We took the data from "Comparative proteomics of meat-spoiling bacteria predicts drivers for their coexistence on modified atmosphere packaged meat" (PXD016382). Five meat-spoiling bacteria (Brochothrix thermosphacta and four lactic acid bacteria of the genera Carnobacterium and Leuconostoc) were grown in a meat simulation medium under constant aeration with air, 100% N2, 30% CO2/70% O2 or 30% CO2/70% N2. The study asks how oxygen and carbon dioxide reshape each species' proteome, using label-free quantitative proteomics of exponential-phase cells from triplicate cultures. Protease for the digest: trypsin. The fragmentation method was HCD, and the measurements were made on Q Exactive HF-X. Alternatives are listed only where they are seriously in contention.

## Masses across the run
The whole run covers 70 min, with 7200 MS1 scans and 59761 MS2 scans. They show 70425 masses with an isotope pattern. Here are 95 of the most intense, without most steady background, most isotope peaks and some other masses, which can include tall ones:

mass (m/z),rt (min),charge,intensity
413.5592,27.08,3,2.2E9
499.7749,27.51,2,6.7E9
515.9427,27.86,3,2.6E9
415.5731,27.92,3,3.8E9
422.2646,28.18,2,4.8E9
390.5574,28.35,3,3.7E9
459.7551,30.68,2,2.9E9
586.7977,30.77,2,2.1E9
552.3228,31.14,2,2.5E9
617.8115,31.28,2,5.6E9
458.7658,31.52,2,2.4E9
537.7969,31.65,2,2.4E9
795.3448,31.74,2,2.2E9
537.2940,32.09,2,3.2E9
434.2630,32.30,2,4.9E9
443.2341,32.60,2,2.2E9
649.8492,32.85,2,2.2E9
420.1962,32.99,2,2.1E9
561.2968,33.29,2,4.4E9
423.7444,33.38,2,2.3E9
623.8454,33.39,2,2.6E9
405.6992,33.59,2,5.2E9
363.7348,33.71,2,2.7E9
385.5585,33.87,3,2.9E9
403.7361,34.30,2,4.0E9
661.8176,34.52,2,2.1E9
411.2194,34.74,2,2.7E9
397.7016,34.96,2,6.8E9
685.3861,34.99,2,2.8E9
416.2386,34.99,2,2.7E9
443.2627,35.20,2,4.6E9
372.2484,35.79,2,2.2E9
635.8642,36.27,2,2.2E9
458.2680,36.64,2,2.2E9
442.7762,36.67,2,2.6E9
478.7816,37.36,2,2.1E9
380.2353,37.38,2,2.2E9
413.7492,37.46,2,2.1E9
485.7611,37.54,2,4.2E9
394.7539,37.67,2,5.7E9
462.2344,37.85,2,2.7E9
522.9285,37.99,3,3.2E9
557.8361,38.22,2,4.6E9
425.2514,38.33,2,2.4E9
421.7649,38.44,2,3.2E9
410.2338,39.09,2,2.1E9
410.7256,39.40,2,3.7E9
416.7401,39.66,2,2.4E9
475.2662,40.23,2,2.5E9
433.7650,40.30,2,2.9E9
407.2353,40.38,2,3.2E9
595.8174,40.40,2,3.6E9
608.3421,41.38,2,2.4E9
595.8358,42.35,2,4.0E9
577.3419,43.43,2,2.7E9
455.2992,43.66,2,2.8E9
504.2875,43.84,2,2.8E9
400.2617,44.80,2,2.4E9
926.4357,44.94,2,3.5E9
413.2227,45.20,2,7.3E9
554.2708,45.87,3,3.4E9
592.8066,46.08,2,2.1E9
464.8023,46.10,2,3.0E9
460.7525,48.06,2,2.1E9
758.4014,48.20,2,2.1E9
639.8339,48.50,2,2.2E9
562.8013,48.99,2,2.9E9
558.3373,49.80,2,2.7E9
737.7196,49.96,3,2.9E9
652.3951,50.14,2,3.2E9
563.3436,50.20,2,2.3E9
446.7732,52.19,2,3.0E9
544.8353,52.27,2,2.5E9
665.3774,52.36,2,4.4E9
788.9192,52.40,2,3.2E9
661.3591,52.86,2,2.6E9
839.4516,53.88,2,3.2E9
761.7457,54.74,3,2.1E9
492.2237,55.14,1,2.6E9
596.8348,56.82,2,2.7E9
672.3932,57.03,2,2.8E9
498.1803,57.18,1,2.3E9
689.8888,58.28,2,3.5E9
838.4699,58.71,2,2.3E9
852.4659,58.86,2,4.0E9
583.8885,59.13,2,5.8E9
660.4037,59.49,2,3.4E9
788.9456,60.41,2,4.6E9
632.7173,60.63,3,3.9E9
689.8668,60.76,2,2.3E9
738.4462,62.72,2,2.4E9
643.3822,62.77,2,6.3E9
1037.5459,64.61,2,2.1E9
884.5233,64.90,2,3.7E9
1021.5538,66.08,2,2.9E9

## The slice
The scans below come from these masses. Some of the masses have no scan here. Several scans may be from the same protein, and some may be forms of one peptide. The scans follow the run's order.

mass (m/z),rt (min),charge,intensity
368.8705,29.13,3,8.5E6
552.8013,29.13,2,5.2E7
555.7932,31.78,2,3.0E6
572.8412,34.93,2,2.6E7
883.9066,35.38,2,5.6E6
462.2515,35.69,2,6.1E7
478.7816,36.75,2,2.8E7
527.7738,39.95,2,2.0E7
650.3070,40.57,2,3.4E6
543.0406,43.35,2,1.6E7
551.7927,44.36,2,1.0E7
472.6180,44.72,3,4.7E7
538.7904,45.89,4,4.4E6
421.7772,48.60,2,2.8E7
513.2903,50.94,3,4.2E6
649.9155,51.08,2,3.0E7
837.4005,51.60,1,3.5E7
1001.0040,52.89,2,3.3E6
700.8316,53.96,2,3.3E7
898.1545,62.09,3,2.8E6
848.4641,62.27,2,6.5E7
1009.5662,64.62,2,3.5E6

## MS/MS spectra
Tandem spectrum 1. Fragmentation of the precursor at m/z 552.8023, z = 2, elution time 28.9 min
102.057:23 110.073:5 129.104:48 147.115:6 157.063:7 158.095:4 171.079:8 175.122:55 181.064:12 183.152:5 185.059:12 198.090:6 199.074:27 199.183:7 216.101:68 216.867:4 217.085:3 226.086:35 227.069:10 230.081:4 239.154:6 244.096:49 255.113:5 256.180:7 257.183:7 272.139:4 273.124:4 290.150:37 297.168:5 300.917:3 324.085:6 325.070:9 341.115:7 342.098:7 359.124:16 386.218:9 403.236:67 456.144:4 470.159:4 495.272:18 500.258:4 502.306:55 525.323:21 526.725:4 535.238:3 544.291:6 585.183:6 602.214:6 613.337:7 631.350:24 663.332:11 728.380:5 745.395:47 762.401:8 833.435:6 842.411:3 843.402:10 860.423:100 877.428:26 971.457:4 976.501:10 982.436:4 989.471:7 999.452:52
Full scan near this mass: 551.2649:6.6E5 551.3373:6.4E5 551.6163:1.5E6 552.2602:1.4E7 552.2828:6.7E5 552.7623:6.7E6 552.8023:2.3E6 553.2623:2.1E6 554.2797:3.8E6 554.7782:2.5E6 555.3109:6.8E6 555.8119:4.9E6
Fragment assignments: [(175.122, "y1"), (386.218, "y4"), (663.332, "y6"), (762.401, "y7"), (877.428, "y8"), (976.501, "y9"), (158.095, "y1-NH3"), (272.139, "y3-NH3"), (544.291, "p-NH3²⁺")]
Proposed peptides:
1. KVDVYNPGGR, probable
From: Diaminopimelate epimerase (dapF, A0A1D2LWM3)
Probably co-isolated: NEDNEVIDR [z=2] - b2 244.096, y2 290.150, b3 359.124, y3 403.236, y4 502.306, b5 602.214, y5 631.350, y6 745.395, y7 860.423, y8 989.471

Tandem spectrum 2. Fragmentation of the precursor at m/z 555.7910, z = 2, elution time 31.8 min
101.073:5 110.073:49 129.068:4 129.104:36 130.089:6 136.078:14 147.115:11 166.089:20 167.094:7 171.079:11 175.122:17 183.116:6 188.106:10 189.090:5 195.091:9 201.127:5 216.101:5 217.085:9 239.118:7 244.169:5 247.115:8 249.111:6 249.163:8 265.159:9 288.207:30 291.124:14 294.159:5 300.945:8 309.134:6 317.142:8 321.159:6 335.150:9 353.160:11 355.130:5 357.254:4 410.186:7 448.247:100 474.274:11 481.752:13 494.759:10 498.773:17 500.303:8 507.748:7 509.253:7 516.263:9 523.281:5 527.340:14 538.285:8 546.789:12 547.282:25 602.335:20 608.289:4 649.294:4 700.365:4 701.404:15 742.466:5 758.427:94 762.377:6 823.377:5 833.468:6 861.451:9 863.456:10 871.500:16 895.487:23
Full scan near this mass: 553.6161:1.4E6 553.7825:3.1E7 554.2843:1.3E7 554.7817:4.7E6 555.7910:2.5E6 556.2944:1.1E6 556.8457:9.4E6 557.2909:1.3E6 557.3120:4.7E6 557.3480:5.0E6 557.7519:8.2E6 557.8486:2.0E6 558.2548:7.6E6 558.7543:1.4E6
Fragment assignments: [(175.122, "y1"), (288.207, "y2"), (474.274, "y4"), (602.335, "y5"), (701.404, "y6"), (758.427, "y7"), (895.487, "y8"), (448.247, "y8²⁺"), (498.773, "y9²⁺"), (216.101, "b2"), (353.160, "b3"), (410.186, "b4"), (509.253, "b5"), (823.377, "b8"), (335.150, "b3-H2O"), (188.106, "a2"), (546.789, "p-H2O²⁺"), (547.282, "p-NH3²⁺"), (167.094, "internal HG-CO"), (195.091, "internal HG"), (239.118, "internal TH"), (294.159, "internal HGV"), (101.073, "imm(Q)"), (110.073, "imm(H)")]
Proposed peptides:
1. NTHGVQGELR, confident
From: Ribosome maturation factor RimM (rimM, A0A1D2JXD1)

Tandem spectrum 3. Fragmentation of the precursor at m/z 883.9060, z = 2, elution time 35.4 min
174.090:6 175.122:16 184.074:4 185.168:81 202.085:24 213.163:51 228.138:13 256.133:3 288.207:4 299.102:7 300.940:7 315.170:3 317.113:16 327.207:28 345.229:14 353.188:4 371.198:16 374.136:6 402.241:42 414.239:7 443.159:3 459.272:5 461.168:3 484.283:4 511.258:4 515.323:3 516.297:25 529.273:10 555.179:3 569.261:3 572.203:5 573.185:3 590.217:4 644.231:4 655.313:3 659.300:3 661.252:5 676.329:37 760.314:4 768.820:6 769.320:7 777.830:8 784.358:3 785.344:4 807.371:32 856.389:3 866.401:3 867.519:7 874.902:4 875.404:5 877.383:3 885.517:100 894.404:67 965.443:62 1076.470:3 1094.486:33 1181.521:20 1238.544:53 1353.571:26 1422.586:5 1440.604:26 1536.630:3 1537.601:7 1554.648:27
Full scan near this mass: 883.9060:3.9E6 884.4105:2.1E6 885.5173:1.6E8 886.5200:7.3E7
Fragment assignments: [(175.122, "y1"), (288.207, "y2"), (345.229, "y3"), (459.272, "y4"), (516.297, "y5"), (676.329, "y6"), (807.371, "y7"), (894.404, "y8"), (965.443, "y9"), (1094.486, "y10"), (1181.521, "y11"), (1238.544, "y12"), (1353.571, "y13"), (1440.604, "y14"), (1554.648, "y15"), (777.830, "y15²⁺"), (213.163, "b2"), (327.207, "b3"), (414.239, "b4"), (529.273, "b5"), (1422.586, "b14"), (659.300, "y6-NH3"), (877.383, "y8-NH3"), (1076.470, "y10-H2O"), (1536.630, "y15-H2O"), (768.820, "y15-H2O²⁺"), (769.320, "y15-NH3²⁺"), (511.258, "b5-H2O"), (569.261, "b6-NH3"), (655.313, "b7-H2O"), (784.358, "b8-H2O"), (785.344, "b8-NH3"), (856.389, "b9-NH3"), (185.168, "a2"), (874.902, "p-H2O²⁺"), (174.090, "internal NS-CO"), (184.074, "internal NS-H2O"), (202.085, "internal NS"), (228.138, "internal IN"), (299.102, "internal NSD-H2O"), (315.170, "internal INS"), (317.113, "internal NSD"), (374.136, "internal NSDG"), (875.404, "p-H2O²⁺ iso1")]
Proposed peptides:
1. VINSDGSEASMC(+57.02)GNGLR, confident
From: Diaminopimelate epimerase (dapF, A0A1D2LWM3)

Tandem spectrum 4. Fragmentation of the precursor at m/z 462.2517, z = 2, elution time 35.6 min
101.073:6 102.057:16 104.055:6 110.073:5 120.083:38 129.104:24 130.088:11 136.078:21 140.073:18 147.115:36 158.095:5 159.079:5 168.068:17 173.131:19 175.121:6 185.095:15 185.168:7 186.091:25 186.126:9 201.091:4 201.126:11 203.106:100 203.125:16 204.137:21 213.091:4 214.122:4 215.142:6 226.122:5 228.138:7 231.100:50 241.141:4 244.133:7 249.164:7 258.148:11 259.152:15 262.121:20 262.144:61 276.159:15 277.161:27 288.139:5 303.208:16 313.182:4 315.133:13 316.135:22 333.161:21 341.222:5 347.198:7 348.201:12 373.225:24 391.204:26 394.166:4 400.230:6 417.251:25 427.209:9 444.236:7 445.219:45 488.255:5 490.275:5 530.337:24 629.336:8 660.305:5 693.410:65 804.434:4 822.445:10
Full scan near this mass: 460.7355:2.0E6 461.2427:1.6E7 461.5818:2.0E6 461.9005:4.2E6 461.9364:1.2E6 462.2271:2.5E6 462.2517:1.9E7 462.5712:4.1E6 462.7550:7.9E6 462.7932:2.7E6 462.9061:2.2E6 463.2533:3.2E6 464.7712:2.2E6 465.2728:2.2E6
Fragment assignments: [(147.115, "y1"), (204.137, "y2"), (303.208, "y3"), (417.251, "y4"), (530.337, "y5"), (822.445, "y7"), (231.100, "b2"), (394.166, "b3"), (129.104, "y1-H2O"), (130.088, "y1-NH3"), (186.126, "y2-H2O"), (804.434, "y7-H2O"), (213.091, "b2-H2O"), (203.106, "a2"), (391.204, "internal YLN"), (490.275, "internal YLNV"), (102.057, "imm(E)"), (136.078, "imm(Y)")]
Proposed peptides:
1. TEYLNVGK, confident
From: Ribosome maturation factor RimM (rimM, A0A1D2JXD1)

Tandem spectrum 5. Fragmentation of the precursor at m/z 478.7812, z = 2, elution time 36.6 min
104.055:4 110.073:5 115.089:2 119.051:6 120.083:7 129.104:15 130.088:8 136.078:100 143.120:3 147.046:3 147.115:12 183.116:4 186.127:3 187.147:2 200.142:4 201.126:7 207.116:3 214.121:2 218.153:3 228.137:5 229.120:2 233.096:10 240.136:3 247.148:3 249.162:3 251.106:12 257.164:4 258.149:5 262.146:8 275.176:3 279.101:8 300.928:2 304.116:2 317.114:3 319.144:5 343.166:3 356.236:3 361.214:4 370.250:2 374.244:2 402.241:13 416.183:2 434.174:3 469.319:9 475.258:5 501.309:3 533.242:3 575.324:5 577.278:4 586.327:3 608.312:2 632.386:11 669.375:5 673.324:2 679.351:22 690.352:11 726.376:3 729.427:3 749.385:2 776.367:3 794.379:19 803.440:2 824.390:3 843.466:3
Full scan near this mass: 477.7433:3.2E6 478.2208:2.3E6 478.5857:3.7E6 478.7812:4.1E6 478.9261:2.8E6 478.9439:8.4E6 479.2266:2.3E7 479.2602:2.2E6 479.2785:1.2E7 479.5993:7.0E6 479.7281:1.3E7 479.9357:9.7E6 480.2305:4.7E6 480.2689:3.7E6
Fragment assignments: [(147.115, "y1"), (218.153, "y2"), (402.241, "y4"), (501.309, "y5"), (729.427, "y7"), (843.466, "y8"), (228.137, "b2"), (343.166, "b3"), (129.104, "y1-H2O"), (130.088, "y1-NH3"), (201.126, "y2-NH3"), (200.142, "a2")]
Proposed peptides:
1. INDLVPSAK, probable
From: Holliday junction branch migration complex subunit RuvA (ruvA, A0A1D2L474)
Probably co-isolated: YDGFNVDK [z=2] - y2 262.146, b2 279.101, y3 361.214, y4 475.258, y6 679.351, y7 794.379

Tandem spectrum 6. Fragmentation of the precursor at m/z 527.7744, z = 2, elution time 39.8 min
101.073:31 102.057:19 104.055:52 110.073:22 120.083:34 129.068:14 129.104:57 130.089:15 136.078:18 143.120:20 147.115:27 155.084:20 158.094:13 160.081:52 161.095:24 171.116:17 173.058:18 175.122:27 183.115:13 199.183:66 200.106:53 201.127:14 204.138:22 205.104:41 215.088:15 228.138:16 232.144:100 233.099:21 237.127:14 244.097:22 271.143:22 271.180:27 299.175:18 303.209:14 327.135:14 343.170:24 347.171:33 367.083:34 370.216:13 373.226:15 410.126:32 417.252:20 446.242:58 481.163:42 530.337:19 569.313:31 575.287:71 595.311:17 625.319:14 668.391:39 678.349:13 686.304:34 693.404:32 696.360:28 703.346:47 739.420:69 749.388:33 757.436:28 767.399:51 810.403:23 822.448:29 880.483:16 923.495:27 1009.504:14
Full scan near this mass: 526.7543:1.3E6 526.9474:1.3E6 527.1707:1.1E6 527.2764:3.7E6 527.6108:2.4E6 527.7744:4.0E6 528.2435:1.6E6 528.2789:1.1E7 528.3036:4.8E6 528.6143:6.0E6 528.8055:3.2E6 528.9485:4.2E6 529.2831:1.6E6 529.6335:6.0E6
Against scan 4, the neutral mass is about 131.05 Da heavier. Recurring here: scan 4's y1, y2, y3, y4, y5 and y7.
Fragment assignments: [(147.115, "y1"), (204.138, "y2"), (303.209, "y3"), (417.252, "y4"), (530.337, "y5"), (693.404, "y6"), (822.448, "y7"), (923.495, "y8"), (233.099, "b2"), (129.104, "y1-H2O"), (130.089, "y1-NH3"), (215.088, "b2-H2O"), (205.104, "a2"), (102.057, "imm(E)"), (104.055, "imm(M)"), (136.078, "imm(Y)")]
Proposed peptides:
1. MTEYLNVGK, confident
From: Ribosome maturation factor RimM (rimM, A0A1D2JXD1)

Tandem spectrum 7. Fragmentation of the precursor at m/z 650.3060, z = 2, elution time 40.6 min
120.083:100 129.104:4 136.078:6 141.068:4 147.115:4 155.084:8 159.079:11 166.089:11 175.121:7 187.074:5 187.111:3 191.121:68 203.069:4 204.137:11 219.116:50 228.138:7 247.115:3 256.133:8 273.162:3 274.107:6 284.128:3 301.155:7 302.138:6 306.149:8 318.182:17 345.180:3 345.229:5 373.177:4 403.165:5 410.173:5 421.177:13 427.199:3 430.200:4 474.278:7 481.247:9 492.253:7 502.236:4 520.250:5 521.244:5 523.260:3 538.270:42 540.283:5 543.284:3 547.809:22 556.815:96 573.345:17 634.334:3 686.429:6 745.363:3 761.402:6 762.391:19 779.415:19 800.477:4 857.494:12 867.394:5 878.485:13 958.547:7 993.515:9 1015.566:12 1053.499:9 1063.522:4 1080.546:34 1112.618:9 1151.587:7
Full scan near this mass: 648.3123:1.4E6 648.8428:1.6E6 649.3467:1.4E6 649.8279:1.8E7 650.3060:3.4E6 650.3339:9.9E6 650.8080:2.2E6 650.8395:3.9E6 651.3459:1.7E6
Fragment assignments: [(175.121, "y1"), (1053.499, "y9"), (247.115, "b2"), (867.394, "b8"), (219.116, "a2"), (306.149, "a3"), (120.083, "imm(F)")]
Proposed peptides:
1. VM(+15.99)SVTDFAEER, probable
From: Ribosome maturation factor RimM (rimM, A0A1D2JXD1)

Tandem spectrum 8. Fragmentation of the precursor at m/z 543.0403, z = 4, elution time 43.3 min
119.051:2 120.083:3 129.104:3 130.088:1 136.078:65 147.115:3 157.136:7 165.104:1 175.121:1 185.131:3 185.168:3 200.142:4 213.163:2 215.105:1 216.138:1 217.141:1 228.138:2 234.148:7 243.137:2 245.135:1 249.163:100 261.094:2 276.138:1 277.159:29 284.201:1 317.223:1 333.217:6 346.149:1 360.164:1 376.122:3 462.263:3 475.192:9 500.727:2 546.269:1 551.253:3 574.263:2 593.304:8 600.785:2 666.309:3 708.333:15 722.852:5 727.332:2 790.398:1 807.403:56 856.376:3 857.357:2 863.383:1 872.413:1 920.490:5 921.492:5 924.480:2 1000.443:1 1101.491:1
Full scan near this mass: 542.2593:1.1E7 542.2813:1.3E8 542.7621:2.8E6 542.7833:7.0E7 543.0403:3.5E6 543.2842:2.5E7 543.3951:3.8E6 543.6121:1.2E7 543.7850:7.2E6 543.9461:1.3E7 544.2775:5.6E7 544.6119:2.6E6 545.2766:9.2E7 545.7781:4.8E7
Fragment assignments: no assignments
Proposed peptides: none found

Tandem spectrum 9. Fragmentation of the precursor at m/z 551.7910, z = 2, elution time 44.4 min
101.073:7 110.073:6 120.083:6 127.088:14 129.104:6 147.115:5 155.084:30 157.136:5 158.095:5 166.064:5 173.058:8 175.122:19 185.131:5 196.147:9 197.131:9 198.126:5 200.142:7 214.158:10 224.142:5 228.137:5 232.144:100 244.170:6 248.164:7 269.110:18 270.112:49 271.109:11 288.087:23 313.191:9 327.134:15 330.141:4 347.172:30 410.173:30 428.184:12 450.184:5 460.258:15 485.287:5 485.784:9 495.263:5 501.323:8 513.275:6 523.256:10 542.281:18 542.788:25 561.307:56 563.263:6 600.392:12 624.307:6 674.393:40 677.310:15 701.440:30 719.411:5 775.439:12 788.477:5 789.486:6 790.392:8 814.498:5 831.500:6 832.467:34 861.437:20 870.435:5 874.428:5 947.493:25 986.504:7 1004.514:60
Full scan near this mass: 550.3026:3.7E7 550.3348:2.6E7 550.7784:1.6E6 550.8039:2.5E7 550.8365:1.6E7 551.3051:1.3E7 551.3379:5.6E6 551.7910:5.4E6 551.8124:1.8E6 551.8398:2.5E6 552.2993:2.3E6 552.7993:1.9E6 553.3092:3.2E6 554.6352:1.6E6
Fragment assignments: [(175.122, "y1"), (450.184, "y3"), (563.263, "y4"), (677.310, "y5"), (790.392, "y6"), (861.437, "y7"), (313.191, "b3"), (158.095, "y1-NH3"), (224.142, "b2-H2O"), (101.073, "a1"), (214.158, "a2"), (542.788, "p-H2O²⁺")]
Proposed peptides:
1. QLALNLC(+57.02)DR, probable
From: Diaminopimelate epimerase (dapF, A0A1D2LWM3)
Probably co-isolated: DGDITVNIVR [z=2] - b2 173.058, b3 288.087, y4 501.323, y5 600.392, y6 701.440

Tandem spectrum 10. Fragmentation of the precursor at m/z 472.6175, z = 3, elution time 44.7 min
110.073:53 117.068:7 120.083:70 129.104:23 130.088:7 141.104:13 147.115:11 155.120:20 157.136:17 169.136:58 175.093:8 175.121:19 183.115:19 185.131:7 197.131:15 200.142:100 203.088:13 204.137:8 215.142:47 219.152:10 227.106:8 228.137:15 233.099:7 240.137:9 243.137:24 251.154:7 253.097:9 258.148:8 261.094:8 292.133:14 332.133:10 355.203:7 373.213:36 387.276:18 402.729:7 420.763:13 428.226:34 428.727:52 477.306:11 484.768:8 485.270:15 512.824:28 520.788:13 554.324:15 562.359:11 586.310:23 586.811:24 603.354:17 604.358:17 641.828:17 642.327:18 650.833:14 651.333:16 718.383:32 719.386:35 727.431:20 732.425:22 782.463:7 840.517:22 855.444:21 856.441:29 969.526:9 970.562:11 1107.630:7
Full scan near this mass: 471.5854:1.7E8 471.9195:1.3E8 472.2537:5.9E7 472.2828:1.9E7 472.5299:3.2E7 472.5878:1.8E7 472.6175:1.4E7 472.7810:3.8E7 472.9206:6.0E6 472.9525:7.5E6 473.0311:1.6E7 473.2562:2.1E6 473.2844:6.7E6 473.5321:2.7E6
Fragment assignments: no assignments
Proposed peptides: unidentified

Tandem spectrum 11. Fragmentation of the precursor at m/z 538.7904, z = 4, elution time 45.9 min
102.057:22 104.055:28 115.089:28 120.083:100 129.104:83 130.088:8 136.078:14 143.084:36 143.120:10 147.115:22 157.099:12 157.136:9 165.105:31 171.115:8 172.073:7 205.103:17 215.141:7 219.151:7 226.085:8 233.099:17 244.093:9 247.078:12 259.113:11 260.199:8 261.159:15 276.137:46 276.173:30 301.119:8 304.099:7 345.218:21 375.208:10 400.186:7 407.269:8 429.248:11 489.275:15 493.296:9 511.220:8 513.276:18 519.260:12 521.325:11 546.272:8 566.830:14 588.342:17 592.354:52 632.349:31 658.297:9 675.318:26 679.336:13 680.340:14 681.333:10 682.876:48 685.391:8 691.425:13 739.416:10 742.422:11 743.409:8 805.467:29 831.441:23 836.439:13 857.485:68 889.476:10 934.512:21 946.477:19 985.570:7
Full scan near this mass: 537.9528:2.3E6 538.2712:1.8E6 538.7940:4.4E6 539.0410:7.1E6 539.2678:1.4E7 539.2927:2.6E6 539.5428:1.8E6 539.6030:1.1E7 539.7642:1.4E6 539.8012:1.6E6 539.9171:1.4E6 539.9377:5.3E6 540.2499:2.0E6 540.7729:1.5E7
Fragment assignments: [(147.115, "y1"), (345.218, "y3"), (857.485, "y8"), (429.248, "y8²⁺"), (985.570, "y9"), (493.296, "y9²⁺"), (566.830, "y10²⁺"), (632.349, "y11²⁺"), (682.876, "y12²⁺"), (739.416, "y13²⁺"), (889.476, "y16²⁺"), (276.137, "b2"), (375.208, "b3"), (546.272, "b5"), (675.318, "b6"), (129.104, "y1-H2O"), (130.088, "y1-NH3"), (685.391, "y6-H2O"), (742.422, "y7-H2O"), (743.409, "y7-NH3"), (259.113, "b2-NH3"), (658.297, "b6-NH3"), (157.099, "internal VG"), (172.073, "internal GN"), (205.103, "internal TM-CO"), (215.141, "internal LT"), (233.099, "internal TM"), (276.173, "internal FK"), (301.119, "internal GNE"), (400.186, "internal VGNE"), (513.276, "internal PGETK"), (102.057, "imm(E)"), (104.055, "imm(M)"), (120.083, "imm(F)")]
Proposed peptides:
1. FQVGNELTMFKPGETKPTK, confident
From: Ribosome maturation factor RimM (rimM, A0A1D2JXD1)

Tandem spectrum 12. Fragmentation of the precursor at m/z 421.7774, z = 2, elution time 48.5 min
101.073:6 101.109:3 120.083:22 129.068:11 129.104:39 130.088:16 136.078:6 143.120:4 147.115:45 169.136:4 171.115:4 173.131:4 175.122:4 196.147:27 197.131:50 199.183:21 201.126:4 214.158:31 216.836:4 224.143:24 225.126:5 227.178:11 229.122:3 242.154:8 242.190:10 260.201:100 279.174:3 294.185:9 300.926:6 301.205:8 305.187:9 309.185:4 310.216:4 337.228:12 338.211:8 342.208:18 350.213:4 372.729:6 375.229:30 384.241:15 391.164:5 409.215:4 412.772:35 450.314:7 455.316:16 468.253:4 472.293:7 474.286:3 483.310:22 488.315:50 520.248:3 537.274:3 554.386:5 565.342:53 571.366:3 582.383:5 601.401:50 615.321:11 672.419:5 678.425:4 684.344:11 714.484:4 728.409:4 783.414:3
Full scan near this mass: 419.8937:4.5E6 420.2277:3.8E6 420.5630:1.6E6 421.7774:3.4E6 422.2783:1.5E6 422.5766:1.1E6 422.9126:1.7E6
Fragment assignments: [(147.115, "y1"), (260.201, "y2"), (375.229, "y3"), (488.315, "y4"), (601.401, "y5"), (301.205, "y5²⁺"), (714.484, "y6"), (242.154, "b2"), (129.104, "y1-H2O"), (130.088, "y1-NH3"), (242.190, "y2-H2O"), (224.143, "b2-H2O"), (225.126, "b2-NH3"), (337.228, "b3-H2O"), (338.211, "b3-NH3"), (450.314, "b4-H2O"), (565.342, "b5-H2O"), (678.425, "b6-H2O"), (101.073, "a1"), (214.158, "a2"), (412.772, "p-H2O²⁺"), (199.183, "internal II-CO"), (201.126, "internal LD-CO"), (227.178, "internal II"), (229.122, "internal LD"), (342.208, "internal ILD"), (101.109, "imm(K)")]
Proposed peptides:
1. QIILDLK, confident
From: Holliday junction branch migration complex subunit RuvA (ruvA, A0A1D2L474)
Probably co-isolated: RGIGVVFQDFK [z=3] - y2 294.185, b4 384.241, y3 409.215, b5 483.310, y4 537.274, b6 582.383, y5 684.344, y6 783.414

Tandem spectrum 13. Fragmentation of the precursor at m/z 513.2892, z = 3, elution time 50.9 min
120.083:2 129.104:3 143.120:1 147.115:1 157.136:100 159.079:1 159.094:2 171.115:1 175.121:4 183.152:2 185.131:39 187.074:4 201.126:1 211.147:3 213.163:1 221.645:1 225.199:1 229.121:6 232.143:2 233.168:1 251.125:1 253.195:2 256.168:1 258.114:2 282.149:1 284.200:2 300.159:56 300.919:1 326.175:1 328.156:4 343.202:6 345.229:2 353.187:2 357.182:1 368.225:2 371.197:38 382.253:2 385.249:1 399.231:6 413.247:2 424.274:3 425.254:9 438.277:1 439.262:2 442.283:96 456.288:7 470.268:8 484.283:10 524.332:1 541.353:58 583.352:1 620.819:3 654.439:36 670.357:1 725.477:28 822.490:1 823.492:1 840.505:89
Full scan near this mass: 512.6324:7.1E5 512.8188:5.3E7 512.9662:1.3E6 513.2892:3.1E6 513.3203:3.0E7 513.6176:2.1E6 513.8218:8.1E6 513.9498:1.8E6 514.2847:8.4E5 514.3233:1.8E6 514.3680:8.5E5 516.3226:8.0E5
Fragment assignments: [(147.115, "y1"), (620.819, "y10²⁺"), (185.131, "b2"), (157.136, "a2"), (120.083, "imm(F)")]
Proposed peptides:
1. IAIFDEDKVVFNK, probable
From: Probable butyrate kinase (buk, A0A2X0QIZ3)

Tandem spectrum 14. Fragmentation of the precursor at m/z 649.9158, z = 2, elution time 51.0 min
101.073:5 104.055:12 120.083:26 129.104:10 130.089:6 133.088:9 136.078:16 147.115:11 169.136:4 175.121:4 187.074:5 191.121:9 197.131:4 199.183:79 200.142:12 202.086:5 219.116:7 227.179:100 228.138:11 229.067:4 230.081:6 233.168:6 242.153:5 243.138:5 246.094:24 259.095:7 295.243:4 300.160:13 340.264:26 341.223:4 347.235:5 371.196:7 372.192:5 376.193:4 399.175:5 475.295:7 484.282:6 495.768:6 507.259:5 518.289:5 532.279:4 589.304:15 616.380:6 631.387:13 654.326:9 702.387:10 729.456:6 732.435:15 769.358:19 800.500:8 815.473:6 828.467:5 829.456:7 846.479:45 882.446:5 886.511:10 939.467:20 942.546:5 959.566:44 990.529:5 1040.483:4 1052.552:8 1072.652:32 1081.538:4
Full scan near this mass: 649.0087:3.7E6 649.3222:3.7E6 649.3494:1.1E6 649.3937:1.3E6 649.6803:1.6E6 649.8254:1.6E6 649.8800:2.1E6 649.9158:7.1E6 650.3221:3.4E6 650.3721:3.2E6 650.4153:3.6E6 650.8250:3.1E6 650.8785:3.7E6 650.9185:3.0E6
Fragment assignments: [(147.115, "y1"), (347.235, "y3"), (475.295, "y4"), (631.387, "y6"), (732.435, "y7"), (846.479, "y8"), (959.566, "y9"), (1072.652, "y10"), (227.179, "b2"), (340.264, "b3"), (129.104, "y1-H2O"), (130.089, "y1-NH3"), (828.467, "y8-H2O"), (829.456, "y8-NH3"), (942.546, "y9-NH3"), (199.183, "a2"), (200.142, "internal IN-CO"), (228.138, "internal IN"), (341.223, "internal IIN"), (372.192, "internal NTGV"), (101.073, "imm(Q)")]
Proposed peptides:
1. ILIINTGVQSIK, confident
From: Probable butyrate kinase (buk, A0A2X0QIZ3)
Probably co-isolated: MNLGIDFSSGTR [z=2] - y1 175.121, b2 246.094, y5 507.259, y6 654.326, y7 769.358, y8 882.446, y9 939.467, y10 1052.552

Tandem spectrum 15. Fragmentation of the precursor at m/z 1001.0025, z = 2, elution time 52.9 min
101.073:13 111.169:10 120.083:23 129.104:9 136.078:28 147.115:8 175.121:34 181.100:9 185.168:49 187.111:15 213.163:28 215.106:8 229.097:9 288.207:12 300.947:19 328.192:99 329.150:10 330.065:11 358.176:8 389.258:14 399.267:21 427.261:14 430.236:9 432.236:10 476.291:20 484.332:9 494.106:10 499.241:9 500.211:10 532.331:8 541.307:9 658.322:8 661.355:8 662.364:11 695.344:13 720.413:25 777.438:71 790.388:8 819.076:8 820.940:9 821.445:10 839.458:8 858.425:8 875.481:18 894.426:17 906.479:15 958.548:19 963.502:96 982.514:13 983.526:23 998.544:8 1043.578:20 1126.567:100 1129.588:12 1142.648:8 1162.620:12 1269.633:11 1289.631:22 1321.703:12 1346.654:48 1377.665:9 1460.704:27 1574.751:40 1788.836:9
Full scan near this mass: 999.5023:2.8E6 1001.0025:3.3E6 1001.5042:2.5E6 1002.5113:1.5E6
Fragment assignments: [(175.121, "y1"), (288.207, "y2"), (389.258, "y3"), (476.291, "y4"), (720.413, "y6"), (777.438, "y7"), (906.479, "y8"), (963.502, "y9"), (1126.567, "y10"), (1289.631, "y11"), (1346.654, "y12"), (1460.704, "y13"), (1574.751, "y14"), (1788.836, "y16"), (213.163, "b2"), (328.192, "b3"), (427.261, "b4"), (541.307, "b5"), (695.344, "b7-NH3"), (185.168, "a2"), (399.267, "a4"), (187.111, "internal DV-CO"), (215.106, "internal DV"), (229.097, "internal NN"), (329.150, "internal DVN"), (120.083, "imm(F)"), (136.078, "imm(Y)")]
Proposed peptides:
1. VIDVNNGYYGEGPFSTIR, confident
From: Probable butyrate kinase (buk, A0A2X0QIZ3)

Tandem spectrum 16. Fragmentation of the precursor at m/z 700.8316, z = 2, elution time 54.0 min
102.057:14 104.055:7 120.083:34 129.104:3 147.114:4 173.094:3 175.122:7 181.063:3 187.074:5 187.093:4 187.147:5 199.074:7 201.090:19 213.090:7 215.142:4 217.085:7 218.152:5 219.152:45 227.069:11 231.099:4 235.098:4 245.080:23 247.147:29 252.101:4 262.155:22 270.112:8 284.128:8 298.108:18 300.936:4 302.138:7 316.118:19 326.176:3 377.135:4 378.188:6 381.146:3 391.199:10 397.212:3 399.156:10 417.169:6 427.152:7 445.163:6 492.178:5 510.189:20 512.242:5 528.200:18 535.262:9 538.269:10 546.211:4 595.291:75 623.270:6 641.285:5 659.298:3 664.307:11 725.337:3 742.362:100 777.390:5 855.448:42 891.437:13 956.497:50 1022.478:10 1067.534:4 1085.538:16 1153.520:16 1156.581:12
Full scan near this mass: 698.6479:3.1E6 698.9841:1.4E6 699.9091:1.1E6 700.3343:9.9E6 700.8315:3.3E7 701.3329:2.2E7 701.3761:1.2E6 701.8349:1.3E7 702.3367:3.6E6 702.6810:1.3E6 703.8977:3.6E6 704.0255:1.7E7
Fragment assignments: [(175.122, "y1"), (262.155, "y2"), (391.199, "y3"), (538.269, "y4"), (595.291, "y5"), (742.362, "y6"), (855.448, "y7"), (956.497, "y8"), (1085.538, "y9"), (1156.581, "y10"), (245.080, "b2"), (316.118, "b3"), (445.163, "b4"), (546.211, "b5"), (659.298, "b6"), (725.337, "y6-NH3"), (1067.534, "y9-H2O"), (227.069, "b2-H2O"), (298.108, "b3-H2O"), (427.152, "b4-H2O"), (528.200, "b5-H2O"), (641.285, "b6-H2O"), (102.057, "a1"), (217.085, "a2"), (417.169, "a4"), (173.094, "internal AE-CO"), (187.074, "internal DA"), (187.147, "internal TL-CO"), (201.090, "internal AE"), (213.090, "internal ET-H2O"), (215.142, "internal TL"), (231.099, "internal ET"), (284.128, "internal AET-H2O"), (302.138, "internal AET"), (120.083, "imm(F)")]
Proposed peptides:
1. EDAETLFGFESR, confident
From: Holliday junction branch migration complex subunit RuvA (ruvA, A0A1D2L474)
Probably co-isolated: FVMMNIEGMEAK [z=2] - y1 147.114, y2 218.152, b2 247.147, b3 378.188, y5 535.262, y6 664.307, y7 777.390, y8 891.437, y9 1022.478, y10 1153.520

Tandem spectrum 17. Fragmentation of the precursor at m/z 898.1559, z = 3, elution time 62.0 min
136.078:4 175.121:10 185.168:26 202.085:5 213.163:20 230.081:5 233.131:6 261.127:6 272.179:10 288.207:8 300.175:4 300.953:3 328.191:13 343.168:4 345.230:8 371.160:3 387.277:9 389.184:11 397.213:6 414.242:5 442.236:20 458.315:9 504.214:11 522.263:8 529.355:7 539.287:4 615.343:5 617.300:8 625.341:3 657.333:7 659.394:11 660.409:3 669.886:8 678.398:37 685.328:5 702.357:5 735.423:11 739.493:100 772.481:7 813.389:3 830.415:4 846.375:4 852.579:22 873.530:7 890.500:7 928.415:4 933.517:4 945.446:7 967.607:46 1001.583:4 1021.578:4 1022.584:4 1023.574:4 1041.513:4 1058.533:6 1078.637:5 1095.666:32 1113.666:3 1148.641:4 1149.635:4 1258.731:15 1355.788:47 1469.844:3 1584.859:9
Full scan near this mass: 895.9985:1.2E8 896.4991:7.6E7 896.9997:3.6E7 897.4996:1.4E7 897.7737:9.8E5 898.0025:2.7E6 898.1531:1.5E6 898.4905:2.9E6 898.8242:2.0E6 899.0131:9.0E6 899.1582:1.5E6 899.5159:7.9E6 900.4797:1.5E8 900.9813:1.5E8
Fragment assignments: [(175.121, "y1"), (288.207, "y2"), (345.230, "y3"), (659.394, "y6"), (772.481, "y7"), (873.530, "y8"), (1001.583, "y9"), (300.175, "b2"), (272.179, "a2")]
Proposed peptides:
1. WIAPIHIVEDQLEM(+15.99)QTLSQVGLR, probable
From: Probable butyrate kinase (buk, A0A2X0QIZ3)

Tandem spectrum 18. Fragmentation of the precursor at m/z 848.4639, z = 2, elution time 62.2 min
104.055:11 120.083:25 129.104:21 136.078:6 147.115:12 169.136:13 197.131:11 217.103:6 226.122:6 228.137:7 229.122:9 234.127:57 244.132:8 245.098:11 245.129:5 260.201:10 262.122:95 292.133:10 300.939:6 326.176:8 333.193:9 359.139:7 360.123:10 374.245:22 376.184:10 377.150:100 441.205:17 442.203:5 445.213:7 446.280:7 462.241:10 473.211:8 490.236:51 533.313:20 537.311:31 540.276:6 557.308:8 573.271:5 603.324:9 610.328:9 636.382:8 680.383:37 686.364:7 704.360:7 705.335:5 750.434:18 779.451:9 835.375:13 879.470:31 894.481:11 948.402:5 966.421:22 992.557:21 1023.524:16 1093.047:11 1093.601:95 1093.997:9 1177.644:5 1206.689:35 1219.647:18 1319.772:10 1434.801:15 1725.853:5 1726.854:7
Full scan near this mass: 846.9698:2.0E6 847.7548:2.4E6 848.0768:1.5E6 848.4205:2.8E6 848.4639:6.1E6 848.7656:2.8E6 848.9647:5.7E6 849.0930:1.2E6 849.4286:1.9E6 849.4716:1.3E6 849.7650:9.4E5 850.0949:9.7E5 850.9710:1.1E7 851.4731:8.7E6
Fragment assignments: [(147.115, "y1"), (260.201, "y2"), (374.245, "y3"), (537.311, "y4"), (636.382, "y5"), (879.470, "y7"), (992.557, "y8"), (1093.601, "y9"), (1206.689, "y10"), (1319.772, "y11"), (1434.801, "y12"), (262.122, "b2"), (377.150, "b3"), (490.236, "b4"), (603.324, "b5"), (129.104, "y1-H2O"), (245.098, "b2-NH3"), (359.139, "b3-H2O"), (360.123, "b3-NH3"), (473.211, "b4-NH3"), (686.364, "b6-H2O"), (234.127, "a2"), (462.241, "a4"), (228.137, "internal NL"), (229.122, "internal DL"), (120.083, "imm(F)"), (136.078, "imm(Y)")]
Proposed peptides:
1. NFDLITLENVYNLK, confident
From: Ribosome maturation factor RimM (rimM, A0A1D2JXD1)

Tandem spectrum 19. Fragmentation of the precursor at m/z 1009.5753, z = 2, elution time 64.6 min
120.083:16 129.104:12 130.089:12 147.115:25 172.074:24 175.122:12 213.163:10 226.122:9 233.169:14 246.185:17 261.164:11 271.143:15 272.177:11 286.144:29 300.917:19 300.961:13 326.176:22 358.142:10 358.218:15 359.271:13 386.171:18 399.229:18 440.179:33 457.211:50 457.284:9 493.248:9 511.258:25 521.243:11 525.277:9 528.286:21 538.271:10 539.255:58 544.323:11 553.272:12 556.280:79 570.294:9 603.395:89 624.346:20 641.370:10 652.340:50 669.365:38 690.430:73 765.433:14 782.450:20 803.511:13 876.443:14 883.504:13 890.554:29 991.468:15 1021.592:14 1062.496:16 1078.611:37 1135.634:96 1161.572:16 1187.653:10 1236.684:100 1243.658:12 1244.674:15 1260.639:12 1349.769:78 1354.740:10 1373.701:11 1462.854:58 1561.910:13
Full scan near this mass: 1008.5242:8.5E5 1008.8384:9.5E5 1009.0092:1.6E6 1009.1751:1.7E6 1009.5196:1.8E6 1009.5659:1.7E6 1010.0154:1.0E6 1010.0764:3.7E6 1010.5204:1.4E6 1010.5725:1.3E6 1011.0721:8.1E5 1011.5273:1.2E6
Fragment assignments: [(147.115, "y1"), (246.185, "y2"), (359.271, "y3"), (603.395, "y5"), (690.430, "y6"), (803.511, "y7"), (890.554, "y8"), (1021.592, "y9"), (1078.611, "y10"), (1135.634, "y11"), (1236.684, "y12"), (1349.769, "y13"), (1462.854, "y14"), (1561.910, "y15"), (172.074, "b2"), (271.143, "b3"), (386.171, "b4"), (457.211, "b5"), (556.280, "b6"), (669.365, "b7"), (782.450, "b8"), (883.504, "b9"), (129.104, "y1-H2O"), (130.089, "y1-NH3"), (440.179, "b5-NH3"), (538.271, "b6-H2O"), (539.255, "b6-NH3"), (652.340, "b7-NH3"), (765.433, "b8-NH3"), (528.286, "a6"), (641.370, "a7"), (213.163, "internal VI"), (233.169, "internal FL-CO"), (261.164, "internal FL"), (286.144, "internal VDA"), (358.218, "internal PFL"), (399.229, "internal DAVI"), (457.284, "internal PFLV"), (120.083, "imm(F)")]
Proposed peptides:
1. GNVDAVILTGGMSISPFLVK, probable
From: Probable butyrate kinase (buk, A0A2X0QIZ3)

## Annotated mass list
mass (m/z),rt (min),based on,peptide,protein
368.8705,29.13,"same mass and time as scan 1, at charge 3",KVDVYNPGGR,dapF
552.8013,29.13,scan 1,KVDVYNPGGR,dapF
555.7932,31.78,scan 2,NTHGVQGELR,rimM
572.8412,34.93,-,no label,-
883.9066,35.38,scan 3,VINSDGSEASMC(+57.02)GNGLR,dapF
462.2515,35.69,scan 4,TEYLNVGK,rimM
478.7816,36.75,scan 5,INDLVPSAK,ruvA
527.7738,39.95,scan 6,MTEYLNVGK,rimM
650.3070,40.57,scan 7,VM(+15.99)SVTDFAEER,rimM
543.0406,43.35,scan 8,no label,-
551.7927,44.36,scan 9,QLALNLC(+57.02)DR,dapF
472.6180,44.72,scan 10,no label,-
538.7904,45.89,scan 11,FQVGNELTMFKPGETKPTK,rimM
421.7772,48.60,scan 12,QIILDLK,ruvA
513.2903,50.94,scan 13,IAIFDEDKVVFNK,buk
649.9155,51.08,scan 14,ILIINTGVQSIK,buk
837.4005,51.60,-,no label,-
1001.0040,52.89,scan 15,VIDVNNGYYGEGPFSTIR,buk
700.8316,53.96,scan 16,EDAETLFGFESR,ruvA
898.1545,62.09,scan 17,WIAPIHIVEDQLEM(+15.99)QTLSQVGLR,buk
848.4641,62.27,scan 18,NFDLITLENVYNLK,rimM
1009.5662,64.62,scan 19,GNVDAVILTGGMSISPFLVK,buk

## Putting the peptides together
- Scans 1, 3 and 9: 3 peptides of Diaminopimelate epimerase (dapF, A0A1D2LWM3). These scans cover residues 34-42, 67-83 and 249-258 of its 326 residues.
- Scans 2, 4, 6, 7, 11 and 18: 6 peptides of Ribosome maturation factor RimM (rimM, A0A1D2JXD1). These scans cover residues 1-9, 12-51 and 62-75 of its 172 residues.
- Scans 5, 12 and 16: 3 peptides of Holliday junction branch migration complex subunit RuvA (ruvA, A0A1D2L474). These scans cover residues 54-65, 122-128 and 131-139 of its 196 residues.
- Scans 13, 14, 15, 17 and 19: 5 peptides of Probable butyrate kinase (buk, A0A2X0QIZ3). These scans cover residues 14-38, 208-225, 304-323 and 331-353 of its 373 residues.